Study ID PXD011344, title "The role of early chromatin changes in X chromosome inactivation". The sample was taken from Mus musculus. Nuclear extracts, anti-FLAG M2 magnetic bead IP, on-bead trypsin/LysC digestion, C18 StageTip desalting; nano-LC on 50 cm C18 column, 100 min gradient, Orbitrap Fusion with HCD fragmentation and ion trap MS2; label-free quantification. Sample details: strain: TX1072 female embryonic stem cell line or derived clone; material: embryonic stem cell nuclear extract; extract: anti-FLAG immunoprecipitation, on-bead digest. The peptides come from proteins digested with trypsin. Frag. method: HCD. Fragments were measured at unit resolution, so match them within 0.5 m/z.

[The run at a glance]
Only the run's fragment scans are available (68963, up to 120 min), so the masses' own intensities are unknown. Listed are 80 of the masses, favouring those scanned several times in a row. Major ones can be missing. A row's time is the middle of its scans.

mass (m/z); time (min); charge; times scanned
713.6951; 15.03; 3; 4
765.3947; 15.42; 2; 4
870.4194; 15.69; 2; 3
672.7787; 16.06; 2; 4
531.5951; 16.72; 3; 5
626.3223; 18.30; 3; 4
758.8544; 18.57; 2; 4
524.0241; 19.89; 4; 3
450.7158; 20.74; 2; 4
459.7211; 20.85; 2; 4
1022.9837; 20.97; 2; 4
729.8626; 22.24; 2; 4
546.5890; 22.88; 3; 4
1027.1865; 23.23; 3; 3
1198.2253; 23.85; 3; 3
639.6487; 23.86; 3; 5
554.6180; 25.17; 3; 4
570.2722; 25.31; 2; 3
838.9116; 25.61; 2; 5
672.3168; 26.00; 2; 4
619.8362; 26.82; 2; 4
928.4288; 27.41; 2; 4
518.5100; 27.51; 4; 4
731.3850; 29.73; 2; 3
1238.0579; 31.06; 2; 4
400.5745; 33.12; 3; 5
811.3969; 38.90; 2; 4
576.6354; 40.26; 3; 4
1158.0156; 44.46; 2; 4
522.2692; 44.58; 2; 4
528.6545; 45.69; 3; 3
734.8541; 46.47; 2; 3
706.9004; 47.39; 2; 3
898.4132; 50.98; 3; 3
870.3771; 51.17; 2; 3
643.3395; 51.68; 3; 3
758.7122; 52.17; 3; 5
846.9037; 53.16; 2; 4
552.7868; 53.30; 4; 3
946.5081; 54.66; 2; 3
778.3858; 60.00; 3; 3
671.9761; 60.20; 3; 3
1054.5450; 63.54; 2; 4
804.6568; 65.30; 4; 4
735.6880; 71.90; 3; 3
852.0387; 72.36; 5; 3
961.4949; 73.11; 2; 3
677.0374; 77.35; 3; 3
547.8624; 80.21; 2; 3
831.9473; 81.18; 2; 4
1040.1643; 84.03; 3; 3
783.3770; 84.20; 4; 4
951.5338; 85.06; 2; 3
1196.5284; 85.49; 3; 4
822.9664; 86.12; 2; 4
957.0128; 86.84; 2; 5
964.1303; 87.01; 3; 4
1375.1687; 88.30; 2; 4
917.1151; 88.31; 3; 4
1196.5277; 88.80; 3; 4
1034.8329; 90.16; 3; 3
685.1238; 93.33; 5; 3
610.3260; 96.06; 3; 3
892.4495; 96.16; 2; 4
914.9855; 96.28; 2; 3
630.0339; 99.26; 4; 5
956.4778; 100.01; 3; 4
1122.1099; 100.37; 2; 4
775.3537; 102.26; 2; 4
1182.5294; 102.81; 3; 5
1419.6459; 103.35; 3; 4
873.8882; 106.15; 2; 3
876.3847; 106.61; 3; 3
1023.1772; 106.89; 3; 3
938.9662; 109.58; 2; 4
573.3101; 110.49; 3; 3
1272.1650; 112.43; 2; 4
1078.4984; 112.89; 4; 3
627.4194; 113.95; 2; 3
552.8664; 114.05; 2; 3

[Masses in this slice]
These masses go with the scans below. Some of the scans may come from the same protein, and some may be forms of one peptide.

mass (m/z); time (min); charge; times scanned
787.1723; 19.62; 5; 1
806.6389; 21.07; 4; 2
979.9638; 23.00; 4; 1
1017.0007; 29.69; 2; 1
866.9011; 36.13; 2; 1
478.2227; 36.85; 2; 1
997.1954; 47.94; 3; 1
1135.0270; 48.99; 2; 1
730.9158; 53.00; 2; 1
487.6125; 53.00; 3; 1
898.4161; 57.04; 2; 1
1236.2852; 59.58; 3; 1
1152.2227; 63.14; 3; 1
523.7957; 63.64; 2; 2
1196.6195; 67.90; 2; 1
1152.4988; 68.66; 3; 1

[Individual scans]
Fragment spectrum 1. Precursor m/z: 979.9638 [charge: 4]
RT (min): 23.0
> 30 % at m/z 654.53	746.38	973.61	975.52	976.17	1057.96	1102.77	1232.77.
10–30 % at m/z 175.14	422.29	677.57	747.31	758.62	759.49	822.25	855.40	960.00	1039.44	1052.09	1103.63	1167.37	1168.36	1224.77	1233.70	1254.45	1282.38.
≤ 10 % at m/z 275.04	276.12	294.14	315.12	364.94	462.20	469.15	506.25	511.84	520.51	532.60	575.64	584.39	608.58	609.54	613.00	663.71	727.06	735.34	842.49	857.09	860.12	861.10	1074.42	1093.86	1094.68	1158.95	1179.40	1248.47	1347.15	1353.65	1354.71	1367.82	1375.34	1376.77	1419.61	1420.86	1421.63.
Peak labels: 175.14 (y1+); 469.15 (y3+); 860.12 (y15++); 654.53 (y17+++); 1102.77 (y20++); 735.34 (y20+++); 1232.77 (y22++); 822.25 (y22+++); 1282.38 (y23++); 855.40 (y23+++); 1375.34 (y25++); 960.00 (y26+++); 1057.96 (y29+++); 746.38 (b6+); 422.29 (b7++); 1039.44 (b9+); 520.51 (b9++); 584.39 (b10++); 1224.77 (b11+); 613.00 (b11++); 1353.65 (b12+); 677.57 (b12++); 727.06 (b13++); 857.09 (b15++); 1167.37 (y21++ or b10+); 975.52 (p-H2O++++); 747.31 (b6+ iso1)
ID: RPQYSNPPVQGEVMEGADNQGAGEQGRPVRQNMYR with an M+1 precursor
Confidence: 30%
Other contenders: RPQYSNPPVQGEVMEGADNQGAGEQGRPVRQN[+0.9840]MYR (15%); RPQYSNPPVQGEVMEGADNQGAGEQGRPVRQ[+0.9840]NMYR (10%); RPQYSNPPVQGEVMEGADNQ[+0.9840]GAGEQGRPVRQNMYR (10%)

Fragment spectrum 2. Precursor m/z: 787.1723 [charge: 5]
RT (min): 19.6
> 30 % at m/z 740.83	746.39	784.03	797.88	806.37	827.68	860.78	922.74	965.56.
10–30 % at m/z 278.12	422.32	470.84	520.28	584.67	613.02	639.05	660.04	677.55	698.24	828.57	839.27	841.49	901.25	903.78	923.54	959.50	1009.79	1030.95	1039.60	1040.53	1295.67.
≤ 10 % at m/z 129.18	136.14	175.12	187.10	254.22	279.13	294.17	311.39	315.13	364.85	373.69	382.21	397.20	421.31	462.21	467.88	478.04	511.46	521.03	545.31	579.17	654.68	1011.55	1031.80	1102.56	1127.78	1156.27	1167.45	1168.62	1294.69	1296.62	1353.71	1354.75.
Peak labels: 175.12 (y1+); 639.05 (y10++); 654.68 (y17+++); 1102.56 (y20++); 827.68 (y22+++); 860.78 (y23+++); 1354.75 (y24++); 903.78 (y24+++); 922.74 (y25+++); 965.56 (y26+++); 254.22 (b2+); 382.21 (b3+); 545.31 (b4+); 746.39 (b6+); 373.69 (b6++); 422.32 (b7++); 470.84 (b8++); 1039.60 (b9+); 520.28 (b9++); 584.67 (b10++); 613.02 (b11++); 1353.71 (b12+); 677.55 (b12++); 129.18 (a1+); 1011.55 (a9+); 1167.45 (b10+ or y21++); 136.14 (imm(Y)); 1040.53 (b9+ iso1)
ID: RPQYSNPPVQGEVM[+15.9949]EGADNQGAGEQGRPVRQNMYR
Confidence: 55%
Other contenders: RPQYSNPPVQGEVMEGADNQGAGEQGRPVRQNM[+15.9949]YR (40%)

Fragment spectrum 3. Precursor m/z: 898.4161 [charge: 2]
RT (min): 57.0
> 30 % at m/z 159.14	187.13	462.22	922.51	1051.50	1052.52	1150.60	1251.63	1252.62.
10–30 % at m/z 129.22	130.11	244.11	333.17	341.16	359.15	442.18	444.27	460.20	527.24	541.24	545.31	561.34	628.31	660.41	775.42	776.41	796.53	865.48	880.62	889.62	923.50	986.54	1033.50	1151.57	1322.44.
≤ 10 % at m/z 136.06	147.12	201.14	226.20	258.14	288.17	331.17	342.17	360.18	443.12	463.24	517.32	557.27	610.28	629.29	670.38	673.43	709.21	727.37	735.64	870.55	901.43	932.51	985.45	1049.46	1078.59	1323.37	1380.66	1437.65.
Peak labels: 147.12 (y1+); 333.17 (y3+); 462.22 (y4+); 561.34 (y5+); 660.41 (y6+); 775.42 (y7+); 922.51 (y8+); 1051.50 (y9+); 1150.60 (y10+); 1251.63 (y11+); 1380.66 (y12+); 1437.65 (y13+); 187.13 (b2+); 244.11 (b3+); 359.15 (b4+); 545.31 (b6+); 129.22 (y1-H2O+); 258.14 (y2-H2O+); 444.27 (y4-H2O+); 1033.50 (y9-H2O+); 796.53 (y15-H2O++); 226.20 (b3-H2O+); 341.16 (b4-H2O+); 527.24 (b6-H2O+); 628.31 (b7-H2O+); 727.37 (b8-H2O+); 159.14 (a2+); 331.17 (a4+); 517.32 (a6+ or y9-H2O++); 889.62 (p-H2O++); 463.24 (y4+ iso1); 776.41 (y7+ iso1); 923.50 (y8+ iso1); 1052.52 (y9+ iso1); 1151.57 (y10+ iso1); 1252.62 (y11+ iso1)
ID: SVGDGETVEFDVVEGEK
Confidence: 99%

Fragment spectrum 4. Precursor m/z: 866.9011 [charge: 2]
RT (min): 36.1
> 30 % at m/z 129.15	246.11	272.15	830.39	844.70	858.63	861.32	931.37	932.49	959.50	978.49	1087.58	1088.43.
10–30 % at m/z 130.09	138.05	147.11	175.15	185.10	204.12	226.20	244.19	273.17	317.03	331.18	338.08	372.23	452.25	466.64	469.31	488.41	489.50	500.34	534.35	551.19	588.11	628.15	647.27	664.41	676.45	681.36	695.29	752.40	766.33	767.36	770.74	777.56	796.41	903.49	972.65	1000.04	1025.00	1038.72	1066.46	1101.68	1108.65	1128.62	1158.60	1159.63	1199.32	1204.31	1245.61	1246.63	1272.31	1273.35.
Peak labels: 147.11 (y1+); 534.35 (y4+); 830.39 (y8+); 959.50 (y9+); 1087.58 (y10+); 1158.60 (y11+); 1245.61 (y12+); 246.11 (b3+); 903.49 (b9+); 1128.62 (b12+); 129.15 (y1-H2O+); 244.19 (y2-NH3+); 331.18 (a4+ or y3-NH3+); 1088.43 (y10+ iso1); 1159.63 (y11+ iso1); 1246.63 (y12+ iso1)
ID: AACLESAQEPAGAWSNK
Confidence: 99%

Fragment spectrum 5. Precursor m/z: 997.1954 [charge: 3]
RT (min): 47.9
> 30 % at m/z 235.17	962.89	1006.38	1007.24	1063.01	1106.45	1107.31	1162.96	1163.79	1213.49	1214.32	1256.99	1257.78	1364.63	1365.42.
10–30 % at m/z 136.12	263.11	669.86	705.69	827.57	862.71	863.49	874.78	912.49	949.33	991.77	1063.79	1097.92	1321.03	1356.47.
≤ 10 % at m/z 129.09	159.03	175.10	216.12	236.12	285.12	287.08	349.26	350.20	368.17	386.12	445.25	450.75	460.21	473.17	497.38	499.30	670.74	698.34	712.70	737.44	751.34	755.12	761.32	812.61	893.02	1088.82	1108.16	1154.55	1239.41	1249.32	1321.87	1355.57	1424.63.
Peak labels: 175.10 (y1+); 460.21 (y4+); 450.75 (y8++); 705.69 (y13++); 862.71 (y16++); 912.49 (y17++); 962.89 (y18++); 1006.38 (y19++); 1063.01 (y20++); 1106.45 (y21++); 1162.96 (y22++); 1213.49 (y23++); 1256.99 (y24++); 1321.03 (y25++); 263.11 (b2+); 350.20 (b3+); 235.17 (a2+); 751.34 (a7+); 874.78 (b17++ or y25-H2O+++); 1364.63 (b26++ or y26++); 136.12 (imm(Y))
ID: VYSQSTLSLSTVANEAPNNLGVKRPTSR
Confidence: 99%

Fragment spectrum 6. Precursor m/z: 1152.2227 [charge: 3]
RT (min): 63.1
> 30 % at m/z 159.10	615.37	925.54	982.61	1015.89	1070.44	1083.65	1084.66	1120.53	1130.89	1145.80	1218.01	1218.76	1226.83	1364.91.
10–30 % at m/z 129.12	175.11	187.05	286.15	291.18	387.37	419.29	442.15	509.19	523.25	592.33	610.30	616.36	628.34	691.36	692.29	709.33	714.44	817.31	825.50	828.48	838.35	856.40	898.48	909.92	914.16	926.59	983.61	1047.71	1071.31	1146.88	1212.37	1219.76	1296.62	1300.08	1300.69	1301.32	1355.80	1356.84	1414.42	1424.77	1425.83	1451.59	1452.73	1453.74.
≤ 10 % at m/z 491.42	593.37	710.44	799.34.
Peak labels: 291.18 (y3+); 419.29 (y4+); 615.37 (y6+); 714.44 (y7+); 828.48 (y9+); 925.54 (y10+); 982.61 (y11+); 1083.65 (y12+); 1296.62 (y14+); 1070.44 (y23++); 1226.83 (y26++); 1300.08 (y27++); 1364.91 (y28++); 1414.42 (y29++); 187.05 (b2+); 628.34 (b7+); 856.40 (b9+); 129.12 (y1-H2O+); 1355.80 (y28-H2O++); 509.19 (b6-H2O+); 610.30 (b7-H2O+); 709.33 (b8-H2O+); 838.35 (b9-H2O+); 159.10 (a2+); 616.36 (y6+ iso1); 926.59 (y10+ iso1); 983.61 (y11+ iso1); 1084.66 (y12+ iso1)
ID: SVGD[-18.0106]GETVEFDVVEGEKGAEAANVTGPGGVPVQGSK
Confidence: 20%
Other contenders: SVGDGE[-18.0106]TVEFDVVEGEKGAEAANVTGPGGVPVQGSK (10%)

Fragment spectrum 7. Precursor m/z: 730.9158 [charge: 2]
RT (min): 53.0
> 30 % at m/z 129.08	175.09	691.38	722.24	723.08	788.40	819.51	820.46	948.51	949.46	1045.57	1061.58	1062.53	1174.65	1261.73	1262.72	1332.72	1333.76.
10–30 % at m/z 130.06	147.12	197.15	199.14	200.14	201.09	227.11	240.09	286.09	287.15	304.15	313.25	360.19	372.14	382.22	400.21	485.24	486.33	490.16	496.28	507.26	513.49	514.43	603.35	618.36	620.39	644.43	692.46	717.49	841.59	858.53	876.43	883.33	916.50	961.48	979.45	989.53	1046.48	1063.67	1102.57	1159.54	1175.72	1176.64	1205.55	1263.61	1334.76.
Peak labels: 175.09 (y1+); 360.19 (y3+); 507.26 (y4+); 620.39 (y5+); 691.38 (y6+); 819.51 (y7+); 948.51 (y8+); 1061.58 (y9+); 1174.65 (y10+); 1261.73 (y11+); 1332.72 (y12+); 200.14 (b2+); 287.15 (b3+); 400.21 (b4+); 513.49 (b5+); 841.59 (b8+); 490.16 (y4-NH3+); 603.35 (y5-NH3+); 382.22 (b4-H2O+); 496.28 (b5-NH3+); 722.24 (p-H2O++); 692.46 (y6+ iso1); 820.46 (y7+ iso1); 949.46 (y8+ iso1); 1175.72 (y10+ iso1); 1262.72 (y11+ iso1); 1333.76 (y12+ iso1)
ID: KASLLEQALFNAR
Confidence: 99%

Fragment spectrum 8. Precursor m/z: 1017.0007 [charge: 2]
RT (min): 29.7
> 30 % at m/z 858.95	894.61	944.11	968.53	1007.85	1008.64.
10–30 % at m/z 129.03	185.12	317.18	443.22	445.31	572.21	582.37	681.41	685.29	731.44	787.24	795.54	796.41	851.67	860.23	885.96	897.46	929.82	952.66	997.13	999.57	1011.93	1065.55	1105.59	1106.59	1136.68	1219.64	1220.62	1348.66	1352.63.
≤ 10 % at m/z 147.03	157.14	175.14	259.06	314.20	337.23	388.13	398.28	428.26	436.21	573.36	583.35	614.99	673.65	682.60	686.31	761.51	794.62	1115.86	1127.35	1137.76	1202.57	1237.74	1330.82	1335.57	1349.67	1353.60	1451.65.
Peak labels: 147.03 (y1+); 317.18 (y3+); 445.31 (y4+); 582.37 (y5+); 681.41 (y6+); 897.46 (y8+); 968.53 (y9+); 1105.59 (y10+); 1219.64 (y11+); 1348.66 (y12+); 731.44 (y13++); 185.12 (b2+); 314.20 (b3+); 443.22 (b4+); 572.21 (b5+); 685.29 (b6+); 1065.55 (b9+); 1136.68 (b10+); 1237.74 (b11+); 1352.63 (b12+); 1451.65 (b13+); 858.95 (b15++); 894.61 (b16++); 944.11 (b17++); 129.03 (y1-H2O+); 428.26 (y4-NH3+); 1202.57 (y11-NH3+); 851.67 (y15-H2O++); 1335.57 (b12-NH3+); 157.14 (a2+); 796.41 (y7+ or b7-H2O+); 1007.85 (p-H2O++); 573.36 (b5+ iso1); 583.35 (y5+ iso1); 682.60 (y6+ iso1); 686.31 (b6+ iso1); 1106.59 (y10+ iso1); 1137.76 (b10+ iso1); 1220.62 (y11+ iso1); 1349.67 (y12+ iso1); 1353.60 (b12+ iso1)
ID: ALEEEIENHATDVHQAVK
Confidence: 99%

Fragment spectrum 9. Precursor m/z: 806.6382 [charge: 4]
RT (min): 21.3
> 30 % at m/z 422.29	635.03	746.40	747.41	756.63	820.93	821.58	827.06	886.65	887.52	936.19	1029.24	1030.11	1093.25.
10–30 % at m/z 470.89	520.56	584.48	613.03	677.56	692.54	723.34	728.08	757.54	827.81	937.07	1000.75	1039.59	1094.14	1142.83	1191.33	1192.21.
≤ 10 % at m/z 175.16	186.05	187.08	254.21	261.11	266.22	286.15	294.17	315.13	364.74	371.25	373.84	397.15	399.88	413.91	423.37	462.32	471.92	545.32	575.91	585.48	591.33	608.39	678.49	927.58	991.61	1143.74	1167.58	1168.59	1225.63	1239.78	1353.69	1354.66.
Peak labels: 175.16 (y1+); 371.25 (y3+); 186.05 (y3++); 635.03 (y12++); 692.54 (y13++); 728.08 (y14++); 756.63 (y15++); 820.93 (y16++); 886.65 (y17++); 936.19 (y18++); 1000.75 (y19++); 1029.24 (y20++); 1093.25 (y21++); 1142.83 (y22++); 1191.33 (y23++); 1239.78 (y24++); 827.06 (y24+++); 254.21 (b2+); 545.32 (b4+); 746.40 (b6+); 373.84 (b6++); 422.29 (b7++); 470.89 (b8++); 1039.59 (b9+); 520.56 (b9++); 1167.58 (b10+); 613.03 (b11++); 1353.69 (b12+); 677.56 (b12++); 991.61 (y19-H2O++); 584.48 (y5+ or b10++); 723.34 (y21-H2O+++ or y21-NH3+++); 747.41 (b6+ iso1); 1168.59 (b10+ iso1); 1354.66 (b12+ iso1)
ID: RPQYSNPPVQGEVMEGADNQGAGEQGRPVR
Confidence: 99%

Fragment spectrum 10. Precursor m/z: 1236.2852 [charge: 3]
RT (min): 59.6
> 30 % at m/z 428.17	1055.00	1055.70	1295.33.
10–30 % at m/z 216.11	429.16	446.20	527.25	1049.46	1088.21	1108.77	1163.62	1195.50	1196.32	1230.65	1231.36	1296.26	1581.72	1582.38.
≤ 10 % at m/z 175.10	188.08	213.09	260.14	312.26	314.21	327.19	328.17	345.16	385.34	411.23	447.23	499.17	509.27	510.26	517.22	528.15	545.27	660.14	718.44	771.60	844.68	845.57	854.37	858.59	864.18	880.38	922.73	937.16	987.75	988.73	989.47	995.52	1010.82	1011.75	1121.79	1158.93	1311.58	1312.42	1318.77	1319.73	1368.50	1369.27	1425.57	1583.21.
Peak labels: 175.10 (y1+); 385.34 (y3+); 995.52 (y10+); 1318.77 (y13+); 660.14 (y13++); 937.16 (y17++); 1010.82 (y18++); 1195.50 (y22++); 1368.50 (y26++); 1425.57 (y27++); 1581.72 (y30++); 1055.00 (y30+++); 216.11 (b2+); 345.16 (b3+); 446.20 (b4+); 545.27 (b5+); 327.19 (b3-H2O+); 428.17 (b4-H2O+); 527.25 (b5-H2O+); 188.08 (a2+); 1108.77 (y11+ or y20++); 447.23 (b4+ iso1); 528.15 (b5-H2O+ iso1); 1319.73 (y13+ iso1)
ID: NTETVPSQNNSGSSSPVFNFRHPLLSPGGPQSPLR with an M+1 precursor
Confidence: 40%
Other contenders: NTETVPSQ[+0.9840]NNSGSSSPVFNFRHPLLSPGGPQSPLR (30%)

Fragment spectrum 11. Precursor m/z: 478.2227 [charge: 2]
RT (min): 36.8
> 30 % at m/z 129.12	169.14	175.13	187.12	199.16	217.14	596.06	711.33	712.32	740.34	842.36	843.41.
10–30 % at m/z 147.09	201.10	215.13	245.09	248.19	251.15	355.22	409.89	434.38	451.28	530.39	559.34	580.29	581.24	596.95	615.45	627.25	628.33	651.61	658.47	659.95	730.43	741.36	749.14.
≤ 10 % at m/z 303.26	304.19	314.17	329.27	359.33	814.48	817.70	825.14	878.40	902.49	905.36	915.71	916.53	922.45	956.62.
Peak labels: 175.13 (y1+); 304.19 (y2+); 451.28 (y3+); 580.29 (y4+); 711.33 (y5+); 842.36 (y6+); 245.09 (b2+); 217.14 (a2+); 712.32 (y5+ iso1); 843.41 (y6+ iso1)
ID: IMMEFER
Confidence: 98%

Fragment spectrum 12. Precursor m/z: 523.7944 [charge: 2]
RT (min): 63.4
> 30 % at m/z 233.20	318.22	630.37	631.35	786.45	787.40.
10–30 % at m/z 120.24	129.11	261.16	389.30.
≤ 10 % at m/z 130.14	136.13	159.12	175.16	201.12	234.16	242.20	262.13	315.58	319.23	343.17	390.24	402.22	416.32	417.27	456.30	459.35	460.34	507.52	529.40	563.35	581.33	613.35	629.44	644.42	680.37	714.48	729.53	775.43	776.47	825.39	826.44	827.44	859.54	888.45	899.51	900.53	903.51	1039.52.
Peak labels: 175.16 (y1+); 402.22 (y3+); 630.37 (y5+); 315.58 (y5++); 729.53 (y6+); 786.45 (y7+); 899.51 (y8+); 261.16 (b2+); 318.22 (b3+); 417.27 (b4+); 613.35 (y5-NH3+); 233.20 (a2+); 389.30 (a4+); 631.35 (y5+ iso1); 787.40 (y7+ iso1); 900.53 (y8+ iso1)
ID: FLGVPMNLR
Confidence: 99%

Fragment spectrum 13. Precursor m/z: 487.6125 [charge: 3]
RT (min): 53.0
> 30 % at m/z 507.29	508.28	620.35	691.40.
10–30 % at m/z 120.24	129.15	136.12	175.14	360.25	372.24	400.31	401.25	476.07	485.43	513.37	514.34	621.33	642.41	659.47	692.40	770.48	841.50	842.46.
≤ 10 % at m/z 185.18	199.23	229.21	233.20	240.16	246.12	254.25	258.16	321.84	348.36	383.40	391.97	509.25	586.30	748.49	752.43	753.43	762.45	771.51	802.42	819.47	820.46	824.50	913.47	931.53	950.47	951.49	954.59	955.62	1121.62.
Same neutral mass as scan 7, in a different charge state and at about the same time. Shared peaks include scan 7's b5+, b8+, y1+, y3+, y4+, y5+, y6+ and y7+.
Peak labels: 175.14 (y1+); 246.12 (y2+); 360.25 (y3+); 507.29 (y4+); 254.25 (y4++); 620.35 (y5+); 691.40 (y6+); 819.47 (y7+); 400.31 (b4+); 513.37 (b5+); 642.41 (b6+); 321.84 (b6++); 770.48 (b7+); 841.50 (b8+); 954.59 (b9+); 229.21 (y2-NH3+); 802.42 (y7-NH3+); 752.43 (b7-H2O+); 753.43 (b7-NH3+); 824.50 (b8-NH3+); 372.24 (a4+); 120.24 (imm(F)); 508.28 (y4+ iso1); 514.34 (b5+ iso1); 621.33 (y5+ iso1); 692.40 (y6+ iso1); 771.51 (b7+ iso1); 820.46 (y7+ iso1); 842.46 (b8+ iso1); 955.62 (b9+ iso1)
ID: KASLLEQALFNAR
Confidence: 99%

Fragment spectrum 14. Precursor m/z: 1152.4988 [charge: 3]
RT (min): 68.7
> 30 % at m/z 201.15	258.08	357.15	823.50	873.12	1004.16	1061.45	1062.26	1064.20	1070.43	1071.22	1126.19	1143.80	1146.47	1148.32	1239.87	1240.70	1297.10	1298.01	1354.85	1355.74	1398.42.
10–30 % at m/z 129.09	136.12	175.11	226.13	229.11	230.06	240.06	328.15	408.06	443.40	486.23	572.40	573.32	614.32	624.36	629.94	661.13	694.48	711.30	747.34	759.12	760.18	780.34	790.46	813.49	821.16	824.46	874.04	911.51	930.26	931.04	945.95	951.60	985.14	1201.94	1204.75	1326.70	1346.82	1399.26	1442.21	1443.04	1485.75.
Peak labels: 175.11 (y1+); 408.06 (y6++); 443.40 (y7++); 1143.80 (y9+); 572.40 (y9++); 629.94 (y10++); 694.48 (y11++); 759.12 (y12++); 823.50 (y13++); 873.12 (y14++); 930.26 (y15++); 1004.16 (y16++); 1061.45 (y17++); 1126.19 (y18++); 1239.87 (y20++); 1354.85 (y22++); 1398.42 (y23++); 1442.21 (y24++); 1485.75 (y25++); 229.11 (b2+); 357.15 (b3+); 486.23 (b4+); 747.34 (b7+); 201.15 (a2+); 1146.47 (p-H2O+++)
ID: VEQESSSDDN[+0.9840]LEDFDVEEEDEEALIEQRR
Confidence: 50%
Other contenders: VEQESSSDDNLEDFDVEEEDEEALIEQRR with an M+1 precursor (20%)

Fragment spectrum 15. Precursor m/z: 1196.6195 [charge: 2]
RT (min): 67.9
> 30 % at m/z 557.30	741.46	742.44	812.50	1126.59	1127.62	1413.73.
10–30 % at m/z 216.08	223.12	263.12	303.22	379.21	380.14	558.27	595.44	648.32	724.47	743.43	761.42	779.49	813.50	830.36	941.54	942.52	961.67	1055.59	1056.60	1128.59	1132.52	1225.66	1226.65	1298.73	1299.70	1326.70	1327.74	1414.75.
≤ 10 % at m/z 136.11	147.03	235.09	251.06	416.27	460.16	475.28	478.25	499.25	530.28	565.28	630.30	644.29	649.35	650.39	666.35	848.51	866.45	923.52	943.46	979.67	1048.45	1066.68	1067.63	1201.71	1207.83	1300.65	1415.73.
Peak labels: 147.03 (y1+); 303.22 (y3+); 416.27 (y4+); 530.28 (y5+); 644.29 (y6+); 741.46 (y7+); 812.50 (y8+); 941.54 (y9+); 1055.59 (y10+); 1126.59 (y11+); 1225.66 (y12+); 1326.70 (y13+); 1413.73 (y14+); 263.12 (b2+); 478.25 (b4+); 565.28 (b5+); 666.35 (b6+); 779.49 (b7+); 866.45 (b8+); 979.67 (b9+); 1066.68 (b10+); 724.47 (y7-NH3+); 923.52 (y9-H2O+); 1207.83 (y12-H2O+); 460.16 (b4-H2O+); 648.32 (b6-H2O+); 761.42 (b7-H2O+); 848.51 (b8-H2O+); 235.09 (a2+); 136.11 (imm(Y)); 742.44 (y7+ iso1); 813.50 (y8+ iso1); 942.52 (y9+ iso1); 1056.60 (y10+ iso1); 1127.62 (y11+ iso1); 1226.65 (y12+ iso1); 1327.74 (y13+ iso1); 1414.75 (y14+ iso1)
ID: VYSQSTLSLSTVANEAPNNLGVK
Confidence: 99%

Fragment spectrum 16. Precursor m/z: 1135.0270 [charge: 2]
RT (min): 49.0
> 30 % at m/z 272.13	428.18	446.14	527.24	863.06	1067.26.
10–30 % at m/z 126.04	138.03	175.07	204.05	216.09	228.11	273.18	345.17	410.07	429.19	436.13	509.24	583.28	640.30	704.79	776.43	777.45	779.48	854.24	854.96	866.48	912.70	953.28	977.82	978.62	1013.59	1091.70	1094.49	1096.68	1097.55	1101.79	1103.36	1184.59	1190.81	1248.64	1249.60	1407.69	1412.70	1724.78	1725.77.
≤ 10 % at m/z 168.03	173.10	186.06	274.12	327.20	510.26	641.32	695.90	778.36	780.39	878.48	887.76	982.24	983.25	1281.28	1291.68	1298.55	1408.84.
Peak labels: 175.07 (y1+); 436.13 (y3+); 583.28 (y4+); 779.48 (y6+); 866.48 (y7+); 1097.55 (y10+); 1184.59 (y11+); 1412.70 (y13+); 1724.78 (y16+); 863.06 (y16++); 912.70 (y17++); 216.09 (b2+); 345.17 (b3+); 446.14 (b4+); 327.20 (b3-H2O+); 428.18 (b4-H2O+); 527.24 (b5-H2O+); 953.28 (b9-H2O+ or y8+); 1298.55 (y12+ or b13-H2O+); 780.39 (y6+ iso1); 1725.77 (y16+ iso1)
ID: NTETVPSQNNSGSSSPVFNFR
Confidence: 99%

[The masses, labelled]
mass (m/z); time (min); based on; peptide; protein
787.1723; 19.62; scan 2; RPQYSNPPVQGEVM[+15.9949]EGADNQGAGEQGRPVRQNMYR (site uncertain); Ybx1
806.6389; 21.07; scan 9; RPQYSNPPVQGEVMEGADNQGAGEQGRPVR; Ybx1
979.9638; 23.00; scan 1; RPQYSNPPVQGEVMEGADNQGAGEQGRPVRQNMYR with an M+1 precursor (only a guess); Ybx1, if the peptide is right
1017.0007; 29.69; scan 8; ALEEEIENHATDVHQAVK; Macf1
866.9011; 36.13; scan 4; AACLESAQEPAGAWSNK; Hdlbp
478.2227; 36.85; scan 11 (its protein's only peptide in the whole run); IMMEFER; Chmp2a (rests on one peptide)
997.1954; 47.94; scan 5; VYSQSTLSLSTVANEAPNNLGVKRPTSR; Camsap3
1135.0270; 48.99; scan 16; NTETVPSQNNSGSSSPVFNFR; Camsap3
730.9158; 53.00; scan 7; KASLLEQALFNAR; Macf1
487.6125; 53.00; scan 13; KASLLEQALFNAR; Macf1
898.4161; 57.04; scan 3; SVGDGETVEFDVVEGEK; Ybx1 (or a close relative)
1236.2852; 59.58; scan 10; NTETVPSQNNSGSSSPVFNFRHPLLSPGGPQSPLR with an M+1 precursor (only a guess); Camsap3, if the peptide is right
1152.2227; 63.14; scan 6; SVGD[-18.0106]GETVEFDVVEGEKGAEAANVTGPGGVPVQGSK (only a guess); Ybx1, if the peptide is right
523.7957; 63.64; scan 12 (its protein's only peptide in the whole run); FLGVPMNLR; Prdm14 (rests on one peptide)
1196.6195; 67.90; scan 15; VYSQSTLSLSTVANEAPNNLGVK; Camsap3
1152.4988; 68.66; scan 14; VEQESSSDDN[+0.9840]LEDFDVEEEDEEALIEQRR (uncertain); Prp4k, if the peptide is right

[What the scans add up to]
- Scans 2, 3 and 9: 3 peptides of Y-box-binding protein 1 (Ybx1, P62960). These scans cover residues 100-116 and 203-237 of its 322 residues. 1 of the peptides could also come from a close relative. Scans 1 and 6 may belong here too.
- Scans 5, 15 and 16: 3 peptides of Calmodulin-regulated spectrin-associated protein 3 (Camsap3, Q80VC9). These scans cover residues 337-357 and 1047-1074 of its 1252 residues. Scan 10 may belong here too.
- Scans 7, 8 and 13: 2 peptides of Microtubule-actin cross-linking factor 1, isoforms 6/7 (Macf1, Q69ZZ9). These scans cover residues 1311-1328 and 1366-1378 of its 3305 residues.